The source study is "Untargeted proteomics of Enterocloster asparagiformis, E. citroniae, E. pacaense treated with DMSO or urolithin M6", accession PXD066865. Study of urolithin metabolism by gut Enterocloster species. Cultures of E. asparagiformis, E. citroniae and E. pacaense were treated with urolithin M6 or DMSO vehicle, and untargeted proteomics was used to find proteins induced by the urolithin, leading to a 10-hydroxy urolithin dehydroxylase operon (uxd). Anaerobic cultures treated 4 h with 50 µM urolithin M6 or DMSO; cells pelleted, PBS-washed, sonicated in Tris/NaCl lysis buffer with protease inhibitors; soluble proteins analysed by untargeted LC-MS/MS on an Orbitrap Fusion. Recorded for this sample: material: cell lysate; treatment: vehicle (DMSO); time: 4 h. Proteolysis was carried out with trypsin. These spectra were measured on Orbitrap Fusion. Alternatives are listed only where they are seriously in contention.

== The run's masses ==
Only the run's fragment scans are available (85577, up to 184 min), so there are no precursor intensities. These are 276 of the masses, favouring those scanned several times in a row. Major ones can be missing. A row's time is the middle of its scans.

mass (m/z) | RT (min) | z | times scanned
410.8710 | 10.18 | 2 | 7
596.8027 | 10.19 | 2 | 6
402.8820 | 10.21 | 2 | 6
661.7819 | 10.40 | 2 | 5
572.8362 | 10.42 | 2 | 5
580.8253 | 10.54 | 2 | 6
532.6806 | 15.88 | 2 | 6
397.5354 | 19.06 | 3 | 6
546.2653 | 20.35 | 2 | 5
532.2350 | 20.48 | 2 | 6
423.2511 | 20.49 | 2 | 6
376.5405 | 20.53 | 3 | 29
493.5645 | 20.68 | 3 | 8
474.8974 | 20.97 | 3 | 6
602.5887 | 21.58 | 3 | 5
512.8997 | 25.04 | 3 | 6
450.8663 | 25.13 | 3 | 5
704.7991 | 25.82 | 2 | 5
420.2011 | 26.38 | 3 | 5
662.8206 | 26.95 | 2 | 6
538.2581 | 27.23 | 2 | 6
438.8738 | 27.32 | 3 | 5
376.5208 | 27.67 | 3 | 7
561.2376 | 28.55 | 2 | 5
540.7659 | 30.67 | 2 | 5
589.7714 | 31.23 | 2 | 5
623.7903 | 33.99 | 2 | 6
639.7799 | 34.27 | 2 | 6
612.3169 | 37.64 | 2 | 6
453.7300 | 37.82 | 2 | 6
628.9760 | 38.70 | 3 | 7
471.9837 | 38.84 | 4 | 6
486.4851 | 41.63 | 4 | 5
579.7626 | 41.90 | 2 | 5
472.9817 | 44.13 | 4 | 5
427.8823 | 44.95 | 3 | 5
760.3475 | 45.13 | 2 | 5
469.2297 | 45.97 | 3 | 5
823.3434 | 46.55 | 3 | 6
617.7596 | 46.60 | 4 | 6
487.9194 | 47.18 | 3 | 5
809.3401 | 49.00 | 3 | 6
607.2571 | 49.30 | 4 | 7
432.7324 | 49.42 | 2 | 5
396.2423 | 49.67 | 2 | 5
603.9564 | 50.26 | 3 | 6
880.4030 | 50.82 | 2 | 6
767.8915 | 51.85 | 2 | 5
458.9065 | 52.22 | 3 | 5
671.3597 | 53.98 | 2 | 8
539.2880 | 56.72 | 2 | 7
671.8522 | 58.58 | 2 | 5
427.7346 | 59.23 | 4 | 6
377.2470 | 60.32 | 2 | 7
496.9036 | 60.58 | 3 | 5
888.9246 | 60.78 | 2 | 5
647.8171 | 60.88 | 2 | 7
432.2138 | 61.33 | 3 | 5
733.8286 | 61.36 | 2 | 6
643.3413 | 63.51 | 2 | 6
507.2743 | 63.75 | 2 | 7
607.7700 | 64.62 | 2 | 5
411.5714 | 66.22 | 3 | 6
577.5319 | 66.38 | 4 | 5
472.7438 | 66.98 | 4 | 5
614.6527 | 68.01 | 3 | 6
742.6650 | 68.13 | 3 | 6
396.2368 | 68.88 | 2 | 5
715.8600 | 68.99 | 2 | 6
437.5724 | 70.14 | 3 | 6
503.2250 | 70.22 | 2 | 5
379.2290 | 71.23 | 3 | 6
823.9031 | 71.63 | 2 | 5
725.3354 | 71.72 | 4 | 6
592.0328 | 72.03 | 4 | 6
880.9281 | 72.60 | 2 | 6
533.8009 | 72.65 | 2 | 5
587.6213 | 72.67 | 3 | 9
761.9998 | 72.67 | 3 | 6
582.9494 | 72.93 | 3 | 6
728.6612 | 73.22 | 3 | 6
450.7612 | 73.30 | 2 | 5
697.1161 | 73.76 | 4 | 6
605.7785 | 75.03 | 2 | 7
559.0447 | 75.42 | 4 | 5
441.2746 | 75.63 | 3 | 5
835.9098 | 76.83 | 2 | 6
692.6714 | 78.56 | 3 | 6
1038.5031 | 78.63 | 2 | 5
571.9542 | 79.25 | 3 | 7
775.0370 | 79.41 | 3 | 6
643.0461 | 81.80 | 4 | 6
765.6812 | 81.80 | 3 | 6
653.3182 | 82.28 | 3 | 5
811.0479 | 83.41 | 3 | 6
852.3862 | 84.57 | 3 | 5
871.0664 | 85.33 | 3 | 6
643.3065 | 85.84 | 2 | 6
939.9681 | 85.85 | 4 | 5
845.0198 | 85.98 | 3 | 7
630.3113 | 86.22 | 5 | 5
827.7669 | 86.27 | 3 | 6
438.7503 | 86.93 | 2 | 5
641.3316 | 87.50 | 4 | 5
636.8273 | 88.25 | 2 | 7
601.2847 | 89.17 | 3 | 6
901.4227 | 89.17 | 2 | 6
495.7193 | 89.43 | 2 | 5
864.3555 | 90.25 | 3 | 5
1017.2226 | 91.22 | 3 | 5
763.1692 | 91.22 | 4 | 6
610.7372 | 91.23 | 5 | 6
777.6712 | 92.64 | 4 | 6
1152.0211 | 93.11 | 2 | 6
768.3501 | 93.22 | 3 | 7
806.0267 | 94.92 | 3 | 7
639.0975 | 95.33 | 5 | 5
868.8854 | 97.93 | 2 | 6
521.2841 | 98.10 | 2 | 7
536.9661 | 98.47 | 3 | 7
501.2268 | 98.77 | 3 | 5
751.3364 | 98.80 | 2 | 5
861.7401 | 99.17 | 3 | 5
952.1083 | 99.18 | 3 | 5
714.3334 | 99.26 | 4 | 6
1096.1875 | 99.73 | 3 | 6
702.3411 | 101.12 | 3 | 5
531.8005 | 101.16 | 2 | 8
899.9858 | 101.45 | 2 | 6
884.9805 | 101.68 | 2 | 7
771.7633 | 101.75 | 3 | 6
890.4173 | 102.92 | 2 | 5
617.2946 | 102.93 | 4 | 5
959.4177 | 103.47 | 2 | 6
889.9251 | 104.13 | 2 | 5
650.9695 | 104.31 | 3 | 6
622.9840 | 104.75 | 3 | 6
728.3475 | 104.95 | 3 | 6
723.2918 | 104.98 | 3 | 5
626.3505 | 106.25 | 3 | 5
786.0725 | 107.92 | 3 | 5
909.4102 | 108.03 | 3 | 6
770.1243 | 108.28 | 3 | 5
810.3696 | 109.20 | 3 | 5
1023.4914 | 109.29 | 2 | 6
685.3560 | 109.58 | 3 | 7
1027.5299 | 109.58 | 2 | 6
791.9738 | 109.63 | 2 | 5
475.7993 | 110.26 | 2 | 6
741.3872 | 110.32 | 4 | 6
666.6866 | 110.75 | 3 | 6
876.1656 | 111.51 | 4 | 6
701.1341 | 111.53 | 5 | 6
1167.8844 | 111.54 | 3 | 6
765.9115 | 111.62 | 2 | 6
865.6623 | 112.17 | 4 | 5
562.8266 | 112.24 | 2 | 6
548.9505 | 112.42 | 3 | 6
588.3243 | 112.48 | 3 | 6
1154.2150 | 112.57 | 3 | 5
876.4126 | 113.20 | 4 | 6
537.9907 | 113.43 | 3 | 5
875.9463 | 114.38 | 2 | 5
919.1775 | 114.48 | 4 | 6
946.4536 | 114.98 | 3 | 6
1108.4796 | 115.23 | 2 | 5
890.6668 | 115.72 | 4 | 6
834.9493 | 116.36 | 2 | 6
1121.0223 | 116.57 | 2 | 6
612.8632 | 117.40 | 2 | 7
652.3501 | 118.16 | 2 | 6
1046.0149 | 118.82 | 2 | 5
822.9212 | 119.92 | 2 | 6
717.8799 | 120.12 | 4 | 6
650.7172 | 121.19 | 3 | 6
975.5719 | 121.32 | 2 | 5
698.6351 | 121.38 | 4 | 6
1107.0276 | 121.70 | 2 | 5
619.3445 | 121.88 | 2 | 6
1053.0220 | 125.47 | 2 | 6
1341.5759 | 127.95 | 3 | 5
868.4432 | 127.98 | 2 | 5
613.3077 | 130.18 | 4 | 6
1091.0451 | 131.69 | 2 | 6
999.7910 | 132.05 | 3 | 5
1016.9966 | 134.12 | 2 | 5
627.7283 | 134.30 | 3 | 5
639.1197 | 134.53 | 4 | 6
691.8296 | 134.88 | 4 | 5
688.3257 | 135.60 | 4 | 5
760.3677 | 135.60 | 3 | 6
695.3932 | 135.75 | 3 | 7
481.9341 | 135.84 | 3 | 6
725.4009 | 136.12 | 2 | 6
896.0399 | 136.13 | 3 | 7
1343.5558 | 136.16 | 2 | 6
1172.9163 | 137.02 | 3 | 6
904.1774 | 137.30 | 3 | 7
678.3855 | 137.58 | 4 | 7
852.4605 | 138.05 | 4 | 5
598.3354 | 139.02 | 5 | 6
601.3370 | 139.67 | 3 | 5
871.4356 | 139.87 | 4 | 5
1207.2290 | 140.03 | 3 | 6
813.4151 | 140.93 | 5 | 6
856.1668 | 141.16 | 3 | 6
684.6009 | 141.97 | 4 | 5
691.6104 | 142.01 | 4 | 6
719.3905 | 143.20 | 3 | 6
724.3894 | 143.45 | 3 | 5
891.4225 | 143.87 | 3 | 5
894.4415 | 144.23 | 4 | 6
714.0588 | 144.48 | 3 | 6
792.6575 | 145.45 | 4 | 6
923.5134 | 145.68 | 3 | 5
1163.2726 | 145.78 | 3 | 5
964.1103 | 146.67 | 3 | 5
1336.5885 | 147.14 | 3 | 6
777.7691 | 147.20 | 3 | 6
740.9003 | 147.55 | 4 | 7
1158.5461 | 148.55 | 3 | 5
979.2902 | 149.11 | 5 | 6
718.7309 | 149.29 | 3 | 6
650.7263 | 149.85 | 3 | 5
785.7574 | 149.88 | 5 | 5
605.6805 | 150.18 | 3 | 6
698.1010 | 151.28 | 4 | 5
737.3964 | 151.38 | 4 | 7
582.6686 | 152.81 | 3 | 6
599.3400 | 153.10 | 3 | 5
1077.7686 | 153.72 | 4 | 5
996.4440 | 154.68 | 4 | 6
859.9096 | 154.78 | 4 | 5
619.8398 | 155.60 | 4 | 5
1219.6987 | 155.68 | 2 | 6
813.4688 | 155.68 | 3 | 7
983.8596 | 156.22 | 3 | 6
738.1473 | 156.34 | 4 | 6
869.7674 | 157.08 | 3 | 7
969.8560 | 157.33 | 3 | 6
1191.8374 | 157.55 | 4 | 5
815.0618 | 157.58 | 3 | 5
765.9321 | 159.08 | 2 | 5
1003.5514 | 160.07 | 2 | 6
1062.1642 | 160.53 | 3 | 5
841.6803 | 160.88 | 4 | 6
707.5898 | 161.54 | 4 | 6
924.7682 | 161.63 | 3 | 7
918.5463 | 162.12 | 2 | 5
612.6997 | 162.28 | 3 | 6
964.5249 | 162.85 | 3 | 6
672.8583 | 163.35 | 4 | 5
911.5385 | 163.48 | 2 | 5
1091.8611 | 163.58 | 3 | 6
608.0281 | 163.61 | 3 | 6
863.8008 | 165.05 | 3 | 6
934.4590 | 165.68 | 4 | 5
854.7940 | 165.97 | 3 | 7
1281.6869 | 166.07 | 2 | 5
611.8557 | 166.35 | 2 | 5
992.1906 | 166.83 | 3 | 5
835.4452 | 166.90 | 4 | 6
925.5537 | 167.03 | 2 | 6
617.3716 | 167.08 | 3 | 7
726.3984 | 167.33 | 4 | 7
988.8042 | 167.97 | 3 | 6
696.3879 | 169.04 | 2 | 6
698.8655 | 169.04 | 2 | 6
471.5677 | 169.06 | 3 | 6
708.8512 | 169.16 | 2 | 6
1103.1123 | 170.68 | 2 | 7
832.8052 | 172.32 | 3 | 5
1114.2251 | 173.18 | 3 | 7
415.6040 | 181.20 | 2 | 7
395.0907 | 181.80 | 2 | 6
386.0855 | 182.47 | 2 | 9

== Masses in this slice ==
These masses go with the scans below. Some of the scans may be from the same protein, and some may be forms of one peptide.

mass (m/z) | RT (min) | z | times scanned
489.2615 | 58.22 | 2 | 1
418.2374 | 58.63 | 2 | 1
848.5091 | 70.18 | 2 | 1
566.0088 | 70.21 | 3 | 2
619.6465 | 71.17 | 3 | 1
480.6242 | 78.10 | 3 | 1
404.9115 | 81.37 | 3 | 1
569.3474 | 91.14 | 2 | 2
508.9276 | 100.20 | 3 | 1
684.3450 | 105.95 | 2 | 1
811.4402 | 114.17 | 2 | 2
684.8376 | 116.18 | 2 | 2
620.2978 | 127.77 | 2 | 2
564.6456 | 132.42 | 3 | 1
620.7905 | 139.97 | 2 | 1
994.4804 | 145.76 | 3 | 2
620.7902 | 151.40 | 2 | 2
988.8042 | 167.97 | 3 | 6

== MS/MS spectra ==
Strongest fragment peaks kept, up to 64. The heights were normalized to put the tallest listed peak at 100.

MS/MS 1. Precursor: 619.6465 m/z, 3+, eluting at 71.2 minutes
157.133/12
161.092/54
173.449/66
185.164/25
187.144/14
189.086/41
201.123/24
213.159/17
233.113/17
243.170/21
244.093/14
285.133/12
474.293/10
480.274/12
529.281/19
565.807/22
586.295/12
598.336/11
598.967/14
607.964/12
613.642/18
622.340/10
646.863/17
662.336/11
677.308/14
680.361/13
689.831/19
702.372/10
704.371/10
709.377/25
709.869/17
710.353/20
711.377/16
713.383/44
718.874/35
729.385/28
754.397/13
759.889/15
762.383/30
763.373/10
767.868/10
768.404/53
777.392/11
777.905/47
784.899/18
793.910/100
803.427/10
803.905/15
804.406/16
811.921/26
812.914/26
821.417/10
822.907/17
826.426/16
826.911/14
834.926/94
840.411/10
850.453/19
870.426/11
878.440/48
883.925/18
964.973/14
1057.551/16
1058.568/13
Marked peaks: y2 +VD at 233.113; y4 +KL at 474.293; y8^2 at 480.274; y10^2 +HV at 598.336; y12^2 +TE at 713.383; y13^2 +E at 777.905; y14^2 +N at 834.926; y15^2 +S at 878.440; b2 +TS at 189.086; b14^2 at 812.914; y12-H2O^2 at 704.371; b14-H2O^2 at 803.905; b14-NH3^2 at 804.406; a2 at 161.092; precursor-H2O^3 at 613.642
Rank 1: TSNETEHVKELDKLVD (prob. 0.99)
Source protein: a variant or close relative of 4Fe-4S dicluster domain-containing protein (ABID13_005025, A0A3E2VJE4, Enterocloster citroniae)

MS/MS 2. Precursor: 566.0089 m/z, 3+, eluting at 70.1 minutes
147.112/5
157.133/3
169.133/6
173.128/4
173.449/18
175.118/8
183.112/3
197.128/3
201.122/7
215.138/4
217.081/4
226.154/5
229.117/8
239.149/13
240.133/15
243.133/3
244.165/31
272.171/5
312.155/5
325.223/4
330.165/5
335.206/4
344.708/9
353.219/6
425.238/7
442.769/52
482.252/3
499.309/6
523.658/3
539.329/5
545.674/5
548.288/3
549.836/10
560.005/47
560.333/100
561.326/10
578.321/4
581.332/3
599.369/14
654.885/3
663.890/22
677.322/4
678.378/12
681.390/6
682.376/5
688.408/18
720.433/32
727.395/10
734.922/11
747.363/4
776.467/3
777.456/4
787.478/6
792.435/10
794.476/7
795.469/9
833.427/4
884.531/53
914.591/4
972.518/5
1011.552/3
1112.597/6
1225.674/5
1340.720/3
Marked peaks: y1 +R at 175.118; y6 at 688.408; y6^2 at 344.708; y7 +V at 787.478; y8 +P at 884.531; y8^2 at 442.769; y9^2 +I at 499.309; y10^2 +T at 549.836; y11^2 +V at 599.369; y12^2 +E at 663.890; y13^2 +I at 720.433; y12-H2O^2 at 654.885; b2-H2O at 239.149; b2-NH3 at 240.133; b3-NH3 at 353.219; b5-NH3 at 581.332; b6-H2O at 681.390; b6-NH3 at 682.376; b7-H2O at 794.476; precursor-H2O^3 at 560.005; precursor-NH3^3 at 560.333; PV-CO internal at 169.133; VT-CO internal at 173.128; VT-H2O internal at 183.112; PV internal at 197.128; VT internal at 201.122; TI internal at 215.138; EV internal at 229.117; IE internal at 243.133; EVT-H2O internal at 312.155; PVK internal at 325.223; EVT internal at 330.165
Rank 1: QKIEVTIPVKGNTIR (prob. 0.99)
Source protein: Ribosome hibernation promoting factor (raiA, A0A3E2V4D5, Enterocloster citroniae)

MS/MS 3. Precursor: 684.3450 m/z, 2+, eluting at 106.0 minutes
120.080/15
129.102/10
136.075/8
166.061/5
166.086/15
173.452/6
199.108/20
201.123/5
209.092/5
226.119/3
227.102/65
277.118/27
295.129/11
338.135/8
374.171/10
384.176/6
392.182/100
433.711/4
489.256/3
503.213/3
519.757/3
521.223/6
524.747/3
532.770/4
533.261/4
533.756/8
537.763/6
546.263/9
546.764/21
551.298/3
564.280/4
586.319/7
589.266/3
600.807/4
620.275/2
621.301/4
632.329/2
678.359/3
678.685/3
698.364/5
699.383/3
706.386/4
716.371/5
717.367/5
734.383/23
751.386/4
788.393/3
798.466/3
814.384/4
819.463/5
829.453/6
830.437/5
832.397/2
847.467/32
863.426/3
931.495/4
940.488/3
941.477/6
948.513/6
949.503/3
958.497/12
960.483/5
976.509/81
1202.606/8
Marked peaks: y1 +F at 166.086; y2 +E at 295.129; y3 +P at 392.182; y4 +E at 521.223; b5 at 564.280; b6 +G at 621.301; b7 +L at 734.383; b8 +I at 847.467; b9 +E at 976.509; b11 +PE at 1202.606; y2-H2O at 277.118; y3-H2O at 374.171; y4-H2O at 503.213; b2-NH3 at 226.119; b5-H2O at 546.263; b7-H2O at 716.371; b8-H2O at 829.453; b8-NH3 at 830.437; b9-H2O at 958.497; a7 at 706.386; a9 at 948.513; EP-CO internal at 199.108; EP-H2O internal at 209.092; EP internal at 227.102; imm. F at 120.080; imm. Y at 136.075
Rank 1: KNGTYGLIEPEF (prob. 0.99)
Source protein: Ribosome hibernation promoting factor (raiA, A0A3E2V4D5, Enterocloster citroniae)

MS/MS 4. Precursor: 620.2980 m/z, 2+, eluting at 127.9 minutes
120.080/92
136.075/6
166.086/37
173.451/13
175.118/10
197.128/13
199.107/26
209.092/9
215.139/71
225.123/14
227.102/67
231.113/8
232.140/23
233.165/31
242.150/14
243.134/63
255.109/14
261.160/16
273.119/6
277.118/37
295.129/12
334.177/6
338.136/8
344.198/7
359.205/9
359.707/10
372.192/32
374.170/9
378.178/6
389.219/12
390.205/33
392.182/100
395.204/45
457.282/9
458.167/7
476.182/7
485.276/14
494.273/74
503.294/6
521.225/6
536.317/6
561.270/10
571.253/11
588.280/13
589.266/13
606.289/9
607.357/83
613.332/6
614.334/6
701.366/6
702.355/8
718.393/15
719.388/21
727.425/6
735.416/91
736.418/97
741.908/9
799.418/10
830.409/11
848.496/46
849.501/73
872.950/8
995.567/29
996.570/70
Compared with scan 3, this peptide measures about 128.09 Da lighter. The peaks in common include that scan's y1, y2, y3 and y4. Moved by the same mass: that scan's b7 to 606.289 (b6 here).
Marked peaks: y1 +F at 166.086; y2 +E at 295.129; y3 +P at 392.182; y4 +E at 521.225; b3 +NGT at 273.119; b6 +YGL at 606.289; y2-H2O at 277.118; y3-H2O at 374.170; b3-H2O at 255.109; b5-NH3 at 476.182; b6-H2O at 588.280; b6-NH3 at 589.266; b7-H2O at 701.366; b8-H2O at 830.409; YGL internal at 334.177; imm. F at 120.080; imm. Y at 136.075
Rank 1: NGTYGLIEPEF (prob. 0.99)
Source protein: Ribosome hibernation promoting factor (raiA, A0A3E2V4D5, Enterocloster citroniae)
Probably co-isolated: ELFLQIVYGR (2+, m/z 619.35): y1 at 175.118; y2 at 232.140; b2 at 243.134; b3 at 390.205; y3 at 395.204; y4 at 494.273; y5 at 607.357; y6 at 735.416; y7 at 848.496; y8 at 995.567

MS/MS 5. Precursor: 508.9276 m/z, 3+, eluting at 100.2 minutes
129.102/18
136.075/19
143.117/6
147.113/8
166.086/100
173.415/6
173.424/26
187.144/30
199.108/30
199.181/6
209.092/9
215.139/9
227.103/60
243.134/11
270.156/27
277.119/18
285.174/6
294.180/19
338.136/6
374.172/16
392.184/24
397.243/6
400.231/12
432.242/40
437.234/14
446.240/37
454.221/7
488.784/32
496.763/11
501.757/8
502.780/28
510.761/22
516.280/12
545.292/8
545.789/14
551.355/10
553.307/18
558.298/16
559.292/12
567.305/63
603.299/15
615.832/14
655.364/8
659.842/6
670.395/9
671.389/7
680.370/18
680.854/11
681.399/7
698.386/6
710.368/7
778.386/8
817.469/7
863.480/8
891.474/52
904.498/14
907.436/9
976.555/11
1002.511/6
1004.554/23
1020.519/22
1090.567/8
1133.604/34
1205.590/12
Compared with scan 3, the neutral mass is about 157.09 Da heavier. Recurring here: that scan's y1 and y3. Moved by the same mass: scan 3's b6 to 778.386 (b7 here), b7 to 891.474 (b8 here), b8 to 1004.554 (b9 here), b9 to 1133.604 (b10 here).
Marked peaks: y1 +F at 166.086; y3 +PE at 392.184; b3 +RKN(deam) at 400.231; b5 +GT at 558.298; b7 +YG at 778.386; b8 +L at 891.474; b8^2 at 446.240; b9 +I at 1004.554; b9^2 at 502.780; b10 +E at 1133.604; b10^2 at 567.305; b11^2 +P at 615.832; y2-H2O at 277.119; y3-H2O at 374.172; b8-H2O^2 at 437.234; a8 at 863.480; a9 at 976.555; EP-CO internal at 199.108; EP-H2O internal at 209.092; IE-CO internal at 215.139; EP internal at 227.103; IE internal at 243.134; imm. Y at 136.075
Rank 1: RKN(deam)GTYGLIEPEF (prob. 0.98)
Source protein: Ribosome hibernation promoting factor (raiA, A0A3E2V4D5, Enterocloster citroniae)

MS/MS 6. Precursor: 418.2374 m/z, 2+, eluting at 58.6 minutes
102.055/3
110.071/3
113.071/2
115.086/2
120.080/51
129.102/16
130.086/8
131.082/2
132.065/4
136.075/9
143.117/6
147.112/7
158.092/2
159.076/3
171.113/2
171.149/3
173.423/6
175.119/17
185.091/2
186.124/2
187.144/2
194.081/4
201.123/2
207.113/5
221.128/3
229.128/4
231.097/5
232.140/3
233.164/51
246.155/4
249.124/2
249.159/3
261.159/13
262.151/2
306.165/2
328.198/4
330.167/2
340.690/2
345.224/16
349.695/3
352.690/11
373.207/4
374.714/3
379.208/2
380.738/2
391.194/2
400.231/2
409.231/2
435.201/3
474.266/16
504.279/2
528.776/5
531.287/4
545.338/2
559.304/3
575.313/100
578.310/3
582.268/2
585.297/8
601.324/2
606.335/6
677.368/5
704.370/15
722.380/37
Marked peaks: y1 +R at 175.119; y2 +A at 246.155; y3 +V at 345.224; y4 +E at 474.266; y5 +T at 575.313; y6 +F at 722.380; b2 +IF at 261.159; y1-NH3 at 158.092; y2-NH3 at 229.128; y3-NH3 at 328.198; y6-H2O at 704.370; y6-H2O^2 at 352.690; a2 at 233.164; precursor-H2O^2 at 409.231; VA-CO internal at 143.117; VA internal at 171.113; FT-CO internal at 221.128; TE internal at 231.097; FT internal at 249.124; TEV internal at 330.167; imm. E at 102.055; imm. F at 120.080
Rank 1: IFTEVAR (prob. 0.95)
Source protein: 4Fe-4S dicluster domain-containing protein (ABID13_005025, A0A3E2VJE4, Enterocloster citroniae)

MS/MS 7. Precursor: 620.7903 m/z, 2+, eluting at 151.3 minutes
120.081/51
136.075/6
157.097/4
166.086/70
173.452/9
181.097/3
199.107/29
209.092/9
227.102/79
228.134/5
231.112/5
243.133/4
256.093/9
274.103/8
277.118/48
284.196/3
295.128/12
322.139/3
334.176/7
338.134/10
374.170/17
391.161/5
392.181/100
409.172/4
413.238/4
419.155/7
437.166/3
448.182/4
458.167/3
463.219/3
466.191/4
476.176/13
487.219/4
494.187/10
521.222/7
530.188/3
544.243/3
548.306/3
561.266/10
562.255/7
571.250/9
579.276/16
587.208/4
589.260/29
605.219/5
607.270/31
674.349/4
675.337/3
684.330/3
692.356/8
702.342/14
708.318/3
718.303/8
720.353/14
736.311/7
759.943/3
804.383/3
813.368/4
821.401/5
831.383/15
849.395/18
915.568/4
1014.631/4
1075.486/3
Against scan 4, the neutral mass is about 0.98 Da heavier. Recurring here: that scan's y1, y2, y3 and y4. Shifted by that mass: scan 4's b3 to 274.103, b6 to 607.270.
Marked peaks: y1 +F at 166.086; y2 +E at 295.128; y3 +P at 392.181; y4 +E at 521.222; b3 +N(deam)GT at 274.103; b4 +Y at 437.166; b5 +G at 494.187; b6 +L at 607.270; b7 +I at 720.353; b8 +E at 849.395; b10 +PE at 1075.486; y2-H2O at 277.118; y3-H2O at 374.170; b3-H2O at 256.093; b4-H2O at 419.155; b5-H2O at 476.176; b6-H2O at 589.260; b7-H2O at 702.342; b8-H2O at 831.383; a4 at 409.172; a5 at 466.191; a6 at 579.276; a7 at 692.356; a8 at 821.401; EP-CO internal at 199.107; EP-H2O internal at 209.092; EP internal at 227.102; IE internal at 243.133; GLI internal at 284.196; GTY internal at 322.139; YGL internal at 334.176; GLIE internal at 413.238; imm. F at 120.081; imm. Y at 136.075
Rank 1: N(deam)GTYGLIEPEF (prob. 0.99)
Source protein: Ribosome hibernation promoting factor (raiA, A0A3E2V4D5, Enterocloster citroniae)

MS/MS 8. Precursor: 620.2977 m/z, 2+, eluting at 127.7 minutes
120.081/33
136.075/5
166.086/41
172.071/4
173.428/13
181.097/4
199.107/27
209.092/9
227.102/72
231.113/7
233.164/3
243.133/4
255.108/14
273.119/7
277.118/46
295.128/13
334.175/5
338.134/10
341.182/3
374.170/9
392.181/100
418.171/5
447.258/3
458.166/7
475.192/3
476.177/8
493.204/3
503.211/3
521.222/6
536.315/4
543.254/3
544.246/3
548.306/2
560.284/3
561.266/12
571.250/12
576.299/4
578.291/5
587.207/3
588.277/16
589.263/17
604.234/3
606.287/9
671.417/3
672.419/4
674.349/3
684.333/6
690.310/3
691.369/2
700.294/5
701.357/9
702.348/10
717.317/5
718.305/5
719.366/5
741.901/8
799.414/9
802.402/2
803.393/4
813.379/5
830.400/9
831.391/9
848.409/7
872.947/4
Same precursor as scan 4 and at about the same time. Recurring here: that scan's b3, b6, y1, y2, y3 and y4.
Marked peaks: y1 +F at 166.086; y2 +E at 295.128; y3 +P at 392.181; y4 +E at 521.222; b2 +NG at 172.071; b3 +T at 273.119; b5 +YG at 493.204; b6 +L at 606.287; b7 +I at 719.366; b8 +E at 848.409; y2-H2O at 277.118; y3-H2O at 374.170; y4-H2O at 503.211; b3-H2O at 255.108; b4-H2O at 418.171; b5-H2O at 475.192; b5-NH3 at 476.177; b6-H2O at 588.277; b6-NH3 at 589.263; b7-H2O at 701.357; b7-NH3 at 702.348; b8-H2O at 830.400; b8-NH3 at 831.391; a6 at 578.291; EP-CO internal at 199.107; EP-H2O internal at 209.092; EP internal at 227.102; IE internal at 243.133; YGL internal at 334.175; YGLI internal at 447.258; imm. F at 120.081; imm. Y at 136.075
Rank 1: NGTYGLIEPEF (prob. 0.99)
Source protein: Ribosome hibernation promoting factor (raiA, A0A3E2V4D5, Enterocloster citroniae)

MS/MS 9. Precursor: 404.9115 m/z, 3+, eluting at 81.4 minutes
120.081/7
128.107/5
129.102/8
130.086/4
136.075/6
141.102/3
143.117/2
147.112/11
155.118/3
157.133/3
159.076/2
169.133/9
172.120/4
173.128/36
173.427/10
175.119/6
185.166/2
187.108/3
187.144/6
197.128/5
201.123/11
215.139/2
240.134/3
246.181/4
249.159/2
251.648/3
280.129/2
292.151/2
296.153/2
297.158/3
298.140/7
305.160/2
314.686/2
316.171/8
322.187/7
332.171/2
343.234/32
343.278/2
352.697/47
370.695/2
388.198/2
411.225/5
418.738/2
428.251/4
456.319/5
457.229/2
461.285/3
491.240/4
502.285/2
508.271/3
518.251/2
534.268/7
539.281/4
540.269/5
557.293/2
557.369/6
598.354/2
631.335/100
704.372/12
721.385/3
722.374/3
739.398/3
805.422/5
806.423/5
Marked peaks: y1 +K at 147.112; y2 +V at 246.181; y3 +P at 343.234; y3^2 at 172.120; y4 +I at 456.319; y5 +T at 557.369; b3 +QK(cm)I at 428.251; b4 +E at 557.293; y1-H2O at 129.102; y1-NH3 at 130.086; b2-H2O at 297.158; b2-NH3 at 298.140; b3-NH3 at 411.225; b4-H2O at 539.281; b4-NH3 at 540.269; b6-H2O at 739.398; b6-NH3^2 at 370.695
Rank 1: QK(cm)IEVTIPVK (prob. 0.75)
Source protein: Ribosome hibernation promoting factor (raiA, A0A3E2V4D5, Enterocloster citroniae), if the peptide is right

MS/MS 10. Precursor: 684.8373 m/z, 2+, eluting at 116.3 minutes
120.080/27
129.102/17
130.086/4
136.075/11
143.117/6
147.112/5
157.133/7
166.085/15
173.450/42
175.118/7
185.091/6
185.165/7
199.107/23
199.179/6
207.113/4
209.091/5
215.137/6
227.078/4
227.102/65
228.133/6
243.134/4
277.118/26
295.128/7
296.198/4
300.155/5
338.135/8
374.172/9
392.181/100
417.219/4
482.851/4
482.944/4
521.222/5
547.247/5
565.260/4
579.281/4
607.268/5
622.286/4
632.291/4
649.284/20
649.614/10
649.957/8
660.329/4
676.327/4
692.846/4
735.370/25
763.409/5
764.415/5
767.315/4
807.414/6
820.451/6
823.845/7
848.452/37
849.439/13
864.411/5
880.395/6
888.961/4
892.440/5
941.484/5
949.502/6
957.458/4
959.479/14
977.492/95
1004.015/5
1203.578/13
Relative to scan 3, the neutral mass is about 0.98 Da heavier. Recurring here: scan 3's y1, y2, y3 and y4. Shifted by that mass: scan 3's b5 to 565.260, b6 to 622.286, b7 to 735.370, b8 to 848.452, b9 to 977.492.
Marked peaks: y1 +F at 166.085; y2 +E at 295.128; y3 +P at 392.181; y4 +E at 521.222; b5 at 565.260; b6 +G at 622.286; b7 +L at 735.370; b8 +I at 848.452; b9 +E at 977.492; b11 +PE at 1203.578; y2-H2O at 277.118; y3-H2O at 374.172; b2-NH3 at 227.102; b5-H2O at 547.247; b9-H2O at 959.479; a8 at 820.451; a9 at 949.502; precursor-NH3^2 at 676.327; IE-CO internal at 215.137; IE internal at 243.134; imm. F at 120.080; imm. Y at 136.075
Rank 1: KN(deam)GTYGLIEPEF (prob. 0.95)
Source protein: Ribosome hibernation promoting factor (raiA, A0A3E2V4D5, Enterocloster citroniae)

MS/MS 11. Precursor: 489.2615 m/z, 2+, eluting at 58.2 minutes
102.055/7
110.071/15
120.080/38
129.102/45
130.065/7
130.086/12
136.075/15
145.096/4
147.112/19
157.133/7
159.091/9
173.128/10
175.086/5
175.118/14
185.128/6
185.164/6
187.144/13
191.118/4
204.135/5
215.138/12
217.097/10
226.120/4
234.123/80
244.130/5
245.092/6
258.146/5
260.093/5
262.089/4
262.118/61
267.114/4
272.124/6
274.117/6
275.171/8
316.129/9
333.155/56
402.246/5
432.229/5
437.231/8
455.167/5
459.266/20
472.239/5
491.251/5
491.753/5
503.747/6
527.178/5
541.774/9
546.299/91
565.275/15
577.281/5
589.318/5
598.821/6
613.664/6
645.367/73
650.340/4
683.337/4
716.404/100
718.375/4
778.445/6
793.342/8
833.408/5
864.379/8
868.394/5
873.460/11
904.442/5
Marked peaks: y1 +R at 175.118; y4 +GVA at 402.246; y5 +G at 459.266; y6 +S at 546.299; y7 +V at 645.367; y8 +A at 716.404; b2 +NF at 262.118; b3 +A at 333.155; b2-NH3 at 245.092; b3-NH3 at 316.129; a2 at 234.123; VSG-H2O internal at 226.120; VSG internal at 244.130; AVS internal at 258.146; imm. F at 120.080
Rank 1: NFAVSGGVAR (prob. 0.99)
Source protein: 4Fe-4S dicluster domain-containing protein (ABID13_005025, A0A3E2VJE4, Enterocloster citroniae)

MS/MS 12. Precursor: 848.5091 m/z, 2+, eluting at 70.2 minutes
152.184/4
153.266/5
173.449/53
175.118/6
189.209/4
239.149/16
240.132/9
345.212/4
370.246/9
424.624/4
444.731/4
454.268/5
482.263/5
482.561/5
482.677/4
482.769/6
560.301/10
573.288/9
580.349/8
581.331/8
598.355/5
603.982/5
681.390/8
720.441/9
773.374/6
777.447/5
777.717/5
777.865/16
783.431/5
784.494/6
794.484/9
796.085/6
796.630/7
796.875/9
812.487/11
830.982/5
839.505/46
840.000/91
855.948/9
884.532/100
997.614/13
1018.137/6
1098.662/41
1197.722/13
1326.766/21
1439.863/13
Same neutral mass as scan 2, in a different charge state and at about the same time. Recurring here: that scan's y1, y8 and y13^2.
Marked peaks: y1 +R at 175.118; y8 at 884.532; y9 +I at 997.614; y10 +T at 1098.662; y11 +V at 1197.722; y12 +E at 1326.766; y13 +I at 1439.863; y13^2 at 720.441; y14^2 +K at 784.494; b3 +QKI at 370.246; b5 +EV at 598.355; b7 +TI at 812.487; b2-H2O at 239.149; b2-NH3 at 240.132; b4-NH3 at 482.263; b5-H2O at 580.349; b5-NH3 at 581.331; b6-H2O at 681.390; b7-H2O at 794.484; precursor-H2O^2 at 839.505; precursor-NH3^2 at 840.000
Rank 1: QKIEVTIPVKGNTIR (prob. 0.99)
Source protein: Ribosome hibernation promoting factor (raiA, A0A3E2V4D5, Enterocloster citroniae)

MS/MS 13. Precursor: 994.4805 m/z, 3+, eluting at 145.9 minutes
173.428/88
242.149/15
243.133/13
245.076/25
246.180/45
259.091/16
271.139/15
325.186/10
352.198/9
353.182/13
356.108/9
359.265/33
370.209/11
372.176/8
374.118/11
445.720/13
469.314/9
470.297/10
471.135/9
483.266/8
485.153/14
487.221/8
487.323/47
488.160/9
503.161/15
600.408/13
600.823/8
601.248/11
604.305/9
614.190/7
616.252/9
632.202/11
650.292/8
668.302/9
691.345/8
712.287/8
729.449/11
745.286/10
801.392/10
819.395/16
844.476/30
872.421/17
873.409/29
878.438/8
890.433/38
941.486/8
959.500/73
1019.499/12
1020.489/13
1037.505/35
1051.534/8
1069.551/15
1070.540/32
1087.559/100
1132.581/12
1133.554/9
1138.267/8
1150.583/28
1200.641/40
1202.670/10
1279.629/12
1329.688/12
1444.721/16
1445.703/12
Marked peaks: y2 +VK at 246.180; y3 +I at 359.265; y4 +Q at 487.323; y5 +I at 600.408; y6 +E at 729.449; y7 +D at 844.476; y8 +D at 959.500; y9 +Q at 1087.559; y10 +I at 1200.641; y10^2 at 600.823; y11 +E at 1329.688; y12 +D at 1444.721; b3 +QAA at 271.139; b4 +V at 370.209; b6 +SF at 604.305; b7 +S at 691.345; b8 +Q at 819.395; b9 +A at 890.433; b10 +F at 1037.505; b11 +I at 1150.583; b12 +E at 1279.629; y4-H2O at 469.314; y4-NH3 at 470.297; y8-H2O at 941.486; y9-H2O at 1069.551; y9-NH3 at 1070.540; b4-H2O at 352.198; b4-NH3 at 353.182; b8-H2O at 801.392; b9-H2O at 872.421; b9-NH3 at 873.409; b10-H2O at 1019.499; b10-NH3 at 1020.489; b11-H2O at 1132.581; b11-NH3 at 1133.554; IQ internal at 242.149; IE internal at 243.133; ED internal at 245.076; EE internal at 259.091; EED-H2O internal at 356.108; IEE internal at 372.176; EED internal at 374.118; QDDE internal at 488.160; EEED internal at 503.161
Rank 1: QAAVSFSQAFIEEEDEIQDDEIQIVK (prob. 0.99)
Source protein: Ribosome hibernation promoting factor (raiA, A0A3E2V4D5, Enterocloster citroniae)

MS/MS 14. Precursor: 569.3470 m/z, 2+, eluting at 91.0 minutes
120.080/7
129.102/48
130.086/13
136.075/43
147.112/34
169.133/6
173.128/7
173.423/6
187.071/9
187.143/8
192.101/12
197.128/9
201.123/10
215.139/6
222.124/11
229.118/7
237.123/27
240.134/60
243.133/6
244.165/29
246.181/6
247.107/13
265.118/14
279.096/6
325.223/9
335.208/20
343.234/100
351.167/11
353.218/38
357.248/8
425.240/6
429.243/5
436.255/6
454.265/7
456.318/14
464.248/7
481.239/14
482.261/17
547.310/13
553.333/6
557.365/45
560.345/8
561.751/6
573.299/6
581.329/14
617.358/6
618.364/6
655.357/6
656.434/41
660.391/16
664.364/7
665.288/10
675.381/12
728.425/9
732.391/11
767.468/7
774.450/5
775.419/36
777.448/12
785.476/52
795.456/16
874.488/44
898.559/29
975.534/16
Marked peaks: y1 +K at 147.112; y2 +V at 246.181; y3 +P at 343.234; y4 +I at 456.318; y5 +T at 557.365; y6 +V at 656.434; y7 +E at 785.476; y8 +I at 898.559; b2 +(pyro)-QK at 240.134; b3 +I at 353.218; b4 +E at 482.261; b5 +V at 581.329; b7 +TI at 795.456; y1-H2O at 129.102; y1-NH3 at 130.086; y7-H2O at 767.468; b2-H2O at 222.124; b3-H2O at 335.208; b4-H2O at 464.248; b6-H2O at 664.364; b7-H2O at 777.448; a3 at 325.223; a4 at 454.265; a5 at 553.333; precursor-H2O^2 at 560.345; PV-CO internal at 169.133; VT-CO internal at 173.128; TI-CO internal at 187.143; PV internal at 197.128; VT internal at 201.123; TI internal at 215.139; EV internal at 229.118; IE internal at 243.133
Rank 1: (pyro)-QKIEVTIPVK (prob. 0.99)
Source protein: Ribosome hibernation promoting factor (raiA, A0A3E2V4D5, Enterocloster citroniae)

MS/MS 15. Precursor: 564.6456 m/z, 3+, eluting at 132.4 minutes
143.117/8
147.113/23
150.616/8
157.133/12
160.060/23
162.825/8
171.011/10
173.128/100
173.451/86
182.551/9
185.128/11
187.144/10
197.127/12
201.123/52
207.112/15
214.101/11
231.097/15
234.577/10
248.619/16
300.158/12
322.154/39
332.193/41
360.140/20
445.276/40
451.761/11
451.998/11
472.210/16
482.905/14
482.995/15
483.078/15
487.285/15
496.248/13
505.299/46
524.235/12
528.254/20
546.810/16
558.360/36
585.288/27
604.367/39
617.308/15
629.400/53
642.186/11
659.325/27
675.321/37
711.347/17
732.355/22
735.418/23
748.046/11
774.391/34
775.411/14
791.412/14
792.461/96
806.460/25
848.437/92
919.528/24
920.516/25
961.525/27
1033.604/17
Marked peaks: y1 +K at 147.113; y3 +GQ at 332.193; y4 +L at 445.276; y5 +L at 558.360; y6 +A at 629.400; y7 +Y at 792.461; y8 +Q at 920.516; y9 +L at 1033.604; b2 +SI at 201.123; b6 at 659.325; a2 at 173.128; TEE internal at 360.140
Rank 1: SIVTEELQYALLGQK (prob. 0.99)
Source protein: ABC transporter, solute-binding protein (CLOSTASPAR_03306, C0D217, [Clostridium] asparagiforme)

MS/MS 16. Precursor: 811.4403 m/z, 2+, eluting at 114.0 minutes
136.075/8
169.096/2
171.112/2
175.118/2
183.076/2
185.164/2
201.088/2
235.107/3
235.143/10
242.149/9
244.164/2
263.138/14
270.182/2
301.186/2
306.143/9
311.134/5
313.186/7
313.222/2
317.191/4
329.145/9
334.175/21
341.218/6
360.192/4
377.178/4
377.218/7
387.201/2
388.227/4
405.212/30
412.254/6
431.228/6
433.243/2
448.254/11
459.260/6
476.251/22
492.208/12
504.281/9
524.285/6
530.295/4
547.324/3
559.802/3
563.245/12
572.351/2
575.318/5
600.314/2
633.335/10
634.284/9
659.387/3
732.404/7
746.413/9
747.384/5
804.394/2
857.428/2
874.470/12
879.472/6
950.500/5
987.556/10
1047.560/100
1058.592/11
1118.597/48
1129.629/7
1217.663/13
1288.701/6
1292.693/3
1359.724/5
Marked peaks: y2 +PK at 244.164; y3 +G at 301.186; y4 +F at 448.254; y6 +GQ at 633.335; y7 +V at 732.404; y8 +F at 879.472; y9 +A at 950.500; y10 +P at 1047.560; y10^2 at 524.285; y11 +A at 1118.597; y11^2 at 559.802; y12 +V at 1217.663; y13 +A at 1288.701; b2 +VY at 263.138; b3 +A at 334.175; b4 +A at 405.212; b5 +V at 504.281; b6 +A at 575.318; y4-NH3 at 431.228; b4-H2O at 387.201; a2 at 235.143; a4 at 377.218; a6 at 547.324; AP internal at 169.096; AV internal at 171.112; YA internal at 235.107; AAV internal at 242.149; YAA internal at 306.143; AAVA internal at 313.186; PAFVGQ internal at 600.314; imm. Y at 136.075
Rank 1: VYAAVAPAFVGQFGPK (prob. 0.99)
Source protein: 4Fe-4S dicluster domain-containing protein (ABID13_005025, A0A3E2VJE4, Enterocloster citroniae)

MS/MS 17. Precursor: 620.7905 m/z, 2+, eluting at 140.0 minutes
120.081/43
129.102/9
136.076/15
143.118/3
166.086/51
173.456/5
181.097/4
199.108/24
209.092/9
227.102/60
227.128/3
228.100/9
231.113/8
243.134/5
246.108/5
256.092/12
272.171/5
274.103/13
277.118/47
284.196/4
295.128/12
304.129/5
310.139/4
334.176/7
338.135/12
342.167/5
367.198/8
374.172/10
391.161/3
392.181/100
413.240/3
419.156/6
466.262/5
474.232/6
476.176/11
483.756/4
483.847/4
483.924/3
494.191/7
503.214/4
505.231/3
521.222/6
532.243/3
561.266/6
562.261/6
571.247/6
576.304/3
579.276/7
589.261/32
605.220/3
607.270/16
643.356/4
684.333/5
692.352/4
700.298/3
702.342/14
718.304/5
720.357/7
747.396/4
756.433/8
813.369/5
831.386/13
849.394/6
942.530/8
Same precursor as scan 7, but 11 min earlier. Shared peaks include that scan's b5, b6, b7, b8, y1, y2, y3 and y4.
Marked peaks: y1 +F at 166.086; y2 +E at 295.128; y3 +P at 392.181; y4 +E at 521.222; y6 +LI at 747.396; b3 +N(deam)GT at 274.103; b5 +YG at 494.191; b6 +L at 607.270; b7 +I at 720.357; b8 +E at 849.394; y2-H2O at 277.118; y3-H2O at 374.172; y4-H2O at 503.214; b3-H2O at 256.092; b4-H2O at 419.156; b5-H2O at 476.176; b6-H2O at 589.261; b7-H2O at 702.342; b8-H2O at 831.386; a3 at 246.108; a6 at 579.276; EP-CO internal at 199.108; EP-H2O internal at 209.092; EP internal at 227.102; IE internal at 243.134; GLI internal at 284.196; YGL internal at 334.176; GLIE internal at 413.240; imm. F at 120.081; imm. Y at 136.076
Rank 1: N(deam)GTYGLIEPEF (prob. 0.99)
Source protein: Ribosome hibernation promoting factor (raiA, A0A3E2V4D5, Enterocloster citroniae)

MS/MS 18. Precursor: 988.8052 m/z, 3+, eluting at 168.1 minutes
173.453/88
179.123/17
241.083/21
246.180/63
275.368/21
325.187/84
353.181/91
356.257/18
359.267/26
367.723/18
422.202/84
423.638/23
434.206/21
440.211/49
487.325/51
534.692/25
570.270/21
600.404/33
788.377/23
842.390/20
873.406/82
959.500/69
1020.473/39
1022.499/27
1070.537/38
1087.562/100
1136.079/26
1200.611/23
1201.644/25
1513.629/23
Relative to scan 13, the neutral mass is about 17.03 Da lighter. Shared peaks include scan 13's y2, y3, y4, y5, y8 and y9. Moved by the same mass: scan 13's b4 to 353.181, b9 to 873.406, b10 to 1020.473.
Marked peaks: y2 +VK at 246.180; y3 +I at 359.267; y4 +Q at 487.325; y5 +I at 600.404; y8 +DDE at 959.500; y9 +Q at 1087.562; b4 at 353.181; b5 +S at 440.211; b9 at 873.406; b10 +F at 1020.473; y9-NH3 at 1070.537; b5-H2O at 422.202; a4 at 325.187
Rank 1: (pyro)-QAAVSFSQAFIEEEDEIQDDEIQIVK (prob. 0.90)
Source protein: Ribosome hibernation promoting factor (raiA, A0A3E2V4D5, Enterocloster citroniae)

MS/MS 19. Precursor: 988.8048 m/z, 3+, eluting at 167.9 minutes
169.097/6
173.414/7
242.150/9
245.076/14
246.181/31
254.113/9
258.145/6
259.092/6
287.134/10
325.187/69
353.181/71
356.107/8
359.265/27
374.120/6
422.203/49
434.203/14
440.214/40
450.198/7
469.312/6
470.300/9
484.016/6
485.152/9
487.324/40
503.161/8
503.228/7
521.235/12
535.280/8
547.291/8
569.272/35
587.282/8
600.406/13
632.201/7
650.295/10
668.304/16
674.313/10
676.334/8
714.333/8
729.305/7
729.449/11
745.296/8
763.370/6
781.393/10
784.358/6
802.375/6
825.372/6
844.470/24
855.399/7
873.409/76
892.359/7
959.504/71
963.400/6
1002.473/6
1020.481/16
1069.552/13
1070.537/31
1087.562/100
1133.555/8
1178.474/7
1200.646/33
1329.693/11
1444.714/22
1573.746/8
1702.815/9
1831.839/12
Same precursor as scan 18 and at about the same time. Shared peaks include that scan's b9, b10, y2, y3, y4, y5, y8 and y9.
Marked peaks: y2 +VK at 246.181; y3 +I at 359.265; y4 +Q at 487.324; y5 +I at 600.406; y6 +E at 729.449; y7 +D at 844.470; y8 +D at 959.504; y9 +Q at 1087.562; y10 +I at 1200.646; y11 +E at 1329.693; y12 +D at 1444.714; y13 +E at 1573.746; y15 +EE at 1831.839; b3 +(pyro)-QAA at 254.113; b4 +V at 353.181; b5 +S at 440.214; b6 +F at 587.282; b7 +S at 674.313; b8 +Q at 802.375; b9 +A at 873.409; b10 +F at 1020.481; b11 +I at 1133.555; y4-H2O at 469.312; y4-NH3 at 470.300; y9-H2O at 1069.552; y9-NH3 at 1070.537; y9-H2O^2 at 535.280; b5-H2O at 422.203; b6-H2O at 569.272; b8-H2O at 784.358; b9-H2O at 855.399; b10-H2O at 1002.473; a4 at 325.187; IQ internal at 242.150; ED internal at 245.076; AVS internal at 258.145; EE internal at 259.092; SQA internal at 287.134; EED-H2O internal at 356.107; EED internal at 374.120; FSQA internal at 434.203; SFSQ internal at 450.198; EEED internal at 503.161
Rank 1: (pyro)-QAAVSFSQAFIEEEDEIQDDEIQIVK (prob. 0.99)
Source protein: Ribosome hibernation promoting factor (raiA, A0A3E2V4D5, Enterocloster citroniae)

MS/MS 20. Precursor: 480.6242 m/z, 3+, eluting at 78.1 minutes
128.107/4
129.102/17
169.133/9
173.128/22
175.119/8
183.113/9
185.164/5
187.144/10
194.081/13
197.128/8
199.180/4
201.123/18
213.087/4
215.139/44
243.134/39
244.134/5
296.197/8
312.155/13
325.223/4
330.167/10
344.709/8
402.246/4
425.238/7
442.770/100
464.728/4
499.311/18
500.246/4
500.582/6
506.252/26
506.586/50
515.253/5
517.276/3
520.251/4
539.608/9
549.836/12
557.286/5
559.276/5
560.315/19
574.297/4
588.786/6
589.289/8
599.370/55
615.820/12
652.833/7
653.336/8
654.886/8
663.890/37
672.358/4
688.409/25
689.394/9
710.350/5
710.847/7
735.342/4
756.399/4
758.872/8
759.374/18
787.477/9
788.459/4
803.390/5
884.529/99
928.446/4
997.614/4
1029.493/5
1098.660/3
Compared with scan 12, this peptide measures about 256.15 Da lighter. Recurring here: scan 12's y1, y8, y9 and y10.
Marked peaks: y1 +R at 175.119; y5 at 560.315; y6 +K at 688.409; y6^2 at 344.709; y7 +V at 787.477; y8 +P at 884.529; y8^2 at 442.770; y9 +I at 997.614; y9^2 at 499.311; y10 +T at 1098.660; y10^2 at 549.836; y11^2 +V at 599.370; y12^2 +E at 663.890; b2 +IE at 243.134; y12-H2O^2 at 654.886; b4-H2O at 425.238; a2 at 215.139; PV-CO internal at 169.133; VT-CO internal at 173.128; VT-H2O internal at 183.113; PV internal at 197.128; VT internal at 201.123; EVT-H2O internal at 312.155; PVK internal at 325.223; EVT internal at 330.167
Rank 1: IEVTIPVKGNTIR (prob. 0.99)
Source protein: Ribosome hibernation promoting factor (raiA, A0A3E2V4D5, Enterocloster citroniae)

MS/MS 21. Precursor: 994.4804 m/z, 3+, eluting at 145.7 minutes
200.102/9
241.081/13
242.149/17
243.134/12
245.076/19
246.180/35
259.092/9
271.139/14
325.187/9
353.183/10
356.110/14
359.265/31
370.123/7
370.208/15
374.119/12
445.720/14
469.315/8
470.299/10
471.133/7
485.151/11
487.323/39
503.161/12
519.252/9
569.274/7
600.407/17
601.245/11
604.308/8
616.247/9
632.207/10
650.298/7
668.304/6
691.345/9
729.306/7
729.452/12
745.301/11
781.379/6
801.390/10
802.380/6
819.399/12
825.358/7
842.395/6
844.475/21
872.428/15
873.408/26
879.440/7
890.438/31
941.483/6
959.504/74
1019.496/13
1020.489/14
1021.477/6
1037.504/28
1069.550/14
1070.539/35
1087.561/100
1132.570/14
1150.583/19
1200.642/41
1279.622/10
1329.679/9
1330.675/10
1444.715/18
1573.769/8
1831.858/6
Same precursor as scan 13 and at about the same time. Shared peaks include that scan's y5, y6, y7, y8, y9, y10, y11 and y12.
Marked peaks: y2 +VK at 246.180; y3 +I at 359.265; y4 +Q at 487.323; y5 +I at 600.407; y6 +E at 729.452; y7 +D at 844.475; y8 +D at 959.504; y9 +Q at 1087.561; y10 +I at 1200.642; y11 +E at 1329.679; y12 +D at 1444.715; y13 +E at 1573.769; y15 +EE at 1831.858; b2 +QA at 200.102; b3 +A at 271.139; b4 +V at 370.208; b6 +SF at 604.308; b7 +S at 691.345; b8 +Q at 819.399; b9 +A at 890.438; b10 +F at 1037.504; b11 +I at 1150.583; b12 +E at 1279.622; y4-H2O at 469.315; y4-NH3 at 470.299; y8-H2O at 941.483; y9-H2O at 1069.550; y9-NH3 at 1070.539; b4-NH3 at 353.183; b8-H2O at 801.390; b8-NH3 at 802.380; b9-H2O at 872.428; b9-NH3 at 873.408; b10-H2O at 1019.496; b11-H2O at 1132.570; EE-H2O internal at 241.081; IQ internal at 242.149; IE internal at 243.134; ED internal at 245.076; EE internal at 259.092; EED-H2O internal at 356.110; EED internal at 374.119; EEED internal at 503.161; y11+i at 1330.675
Rank 1: QAAVSFSQAFIEEEDEIQDDEIQIVK (prob. 0.99)
Source protein: Ribosome hibernation promoting factor (raiA, A0A3E2V4D5, Enterocloster citroniae)

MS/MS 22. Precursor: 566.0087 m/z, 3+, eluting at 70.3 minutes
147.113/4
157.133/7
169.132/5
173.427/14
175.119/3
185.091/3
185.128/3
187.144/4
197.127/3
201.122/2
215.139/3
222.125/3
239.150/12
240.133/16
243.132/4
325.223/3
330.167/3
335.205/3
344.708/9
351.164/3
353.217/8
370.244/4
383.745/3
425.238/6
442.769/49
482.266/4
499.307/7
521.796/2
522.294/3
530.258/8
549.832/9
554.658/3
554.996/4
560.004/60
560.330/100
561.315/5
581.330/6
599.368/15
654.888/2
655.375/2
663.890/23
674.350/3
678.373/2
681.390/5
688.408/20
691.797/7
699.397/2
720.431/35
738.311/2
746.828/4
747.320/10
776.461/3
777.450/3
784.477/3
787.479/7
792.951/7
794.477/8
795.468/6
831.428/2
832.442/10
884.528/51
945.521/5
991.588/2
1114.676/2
Same precursor as scan 2 and at about the same time. Shared peaks include that scan's y7, y8, y8^2, y9^2, y10^2, y11^2, y12^2 and y13^2.
Marked peaks: y1 +R at 175.119; y6 at 688.408; y6^2 at 344.708; y7 +V at 787.479; y8 +P at 884.528; y8^2 at 442.769; y9^2 +I at 499.307; y10^2 +T at 549.832; y11^2 +V at 599.368; y12^2 +E at 663.890; y13^2 +I at 720.431; y14^2 +K at 784.477; b3 +QKI at 370.244; b6 +EVT at 699.397; y12-H2O^2 at 654.888; y12-NH3^2 at 655.375; b2-H2O at 239.150; b2-NH3 at 240.133; b3-NH3 at 353.217; b5-NH3 at 581.330; b6-H2O at 681.390; b7-H2O at 794.477; b9-NH3 at 991.588; precursor-H2O^3 at 560.004; precursor-NH3^3 at 560.330; PV-CO internal at 169.132; TI-CO internal at 187.144; PV internal at 197.127; VT internal at 201.122; TI internal at 215.139; IE internal at 243.132; PVK internal at 325.223; EVT internal at 330.167
Rank 1: QKIEVTIPVKGNTIR (prob. 0.99)
Source protein: Ribosome hibernation promoting factor (raiA, A0A3E2V4D5, Enterocloster citroniae)

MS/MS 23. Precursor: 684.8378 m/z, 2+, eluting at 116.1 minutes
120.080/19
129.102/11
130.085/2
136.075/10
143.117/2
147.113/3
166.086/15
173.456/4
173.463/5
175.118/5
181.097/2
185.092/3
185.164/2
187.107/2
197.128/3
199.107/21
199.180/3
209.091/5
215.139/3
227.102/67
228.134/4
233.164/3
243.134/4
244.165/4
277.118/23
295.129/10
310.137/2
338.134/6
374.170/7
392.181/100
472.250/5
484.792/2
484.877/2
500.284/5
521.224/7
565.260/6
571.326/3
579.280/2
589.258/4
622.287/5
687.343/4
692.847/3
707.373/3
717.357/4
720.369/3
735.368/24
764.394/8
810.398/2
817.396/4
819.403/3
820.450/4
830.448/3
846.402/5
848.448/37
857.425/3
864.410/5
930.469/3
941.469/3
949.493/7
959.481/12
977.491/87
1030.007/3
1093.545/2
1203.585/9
The same precursor as scan 10 and at about the same time. Shared peaks include that scan's b7, b8, b9, b11, y1, y2, y3 and y4.
Marked peaks: y1 +F at 166.086; y2 +E at 295.129; y3 +P at 392.181; y4 +E at 521.224; b5 at 565.260; b6 +G at 622.287; b7 +L at 735.368; b8 +I at 848.448; b9 +E at 977.491; b11 +PE at 1203.585; y2-H2O at 277.118; y3-H2O at 374.170; b2-NH3 at 227.102; b7-H2O at 717.357; b8-H2O at 830.448; b9-H2O at 959.481; a7 at 707.373; a8 at 820.450; a9 at 949.493; IE-CO internal at 215.139; IE internal at 243.134; imm. F at 120.080; imm. Y at 136.075
Rank 1: KN(deam)GTYGLIEPEF (prob. 0.95)
Source protein: Ribosome hibernation promoting factor (raiA, A0A3E2V4D5, Enterocloster citroniae)

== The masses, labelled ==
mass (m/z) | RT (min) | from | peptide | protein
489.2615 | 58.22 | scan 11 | NFAVSGGVAR | 4Fe-4S dicluster domain-containing protein (A0A3E2VJE4)
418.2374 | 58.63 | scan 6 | IFTEVAR | 4Fe-4S dicluster domain-containing protein (A0A3E2VJE4)
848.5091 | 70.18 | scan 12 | QKIEVTIPVKGNTIR | raiA
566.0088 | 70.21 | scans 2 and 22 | QKIEVTIPVKGNTIR | raiA
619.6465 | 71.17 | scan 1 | TSNETEHVKELDKLVD | a variant or close relative of 4Fe-4S dicluster domain-containing protein (A0A3E2VJE4)
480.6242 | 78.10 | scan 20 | IEVTIPVKGNTIR | raiA
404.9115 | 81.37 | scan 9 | QK(cm)IEVTIPVK (uncertain) | raiA, if the peptide is right
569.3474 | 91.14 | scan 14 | (pyro)-QKIEVTIPVK | raiA
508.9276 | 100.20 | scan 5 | RKN(deam)GTYGLIEPEF | raiA
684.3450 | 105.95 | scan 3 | KNGTYGLIEPEF | raiA
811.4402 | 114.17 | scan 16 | VYAAVAPAFVGQFGPK | 4Fe-4S dicluster domain-containing protein (A0A3E2VJE4)
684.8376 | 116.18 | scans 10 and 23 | KN(deam)GTYGLIEPEF | raiA
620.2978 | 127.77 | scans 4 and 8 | NGTYGLIEPEF | raiA
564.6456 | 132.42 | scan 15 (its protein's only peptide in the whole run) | SIVTEELQYALLGQK | ABC transporter, solute-binding protein (C0D217) (rests on one peptide)
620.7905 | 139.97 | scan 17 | N(deam)GTYGLIEPEF | raiA
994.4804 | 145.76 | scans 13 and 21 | QAAVSFSQAFIEEEDEIQDDEIQIVK | raiA
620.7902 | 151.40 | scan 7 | N(deam)GTYGLIEPEF | raiA
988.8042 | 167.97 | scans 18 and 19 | (pyro)-QAAVSFSQAFIEEEDEIQDDEIQIVK | raiA

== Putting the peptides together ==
- Scans 1, 6, 11 and 16: 4 peptides of 4Fe-4S dicluster domain-containing protein (ABID13_005025, A0A3E2VJE4, Enterocloster citroniae) or of its close relatives.
- Scans 2, 3, 4, 5, 7, 8, 10, 12, 13, 14, 17, 18, 19, 20, 21, 22 and 23: 7 peptides of Ribosome hibernation promoting factor (raiA, A0A3E2V4D5, Enterocloster citroniae). These scans cover residues 48-62, 97-122 and 164-176 of its 176 residues. Scan 9 may belong here too.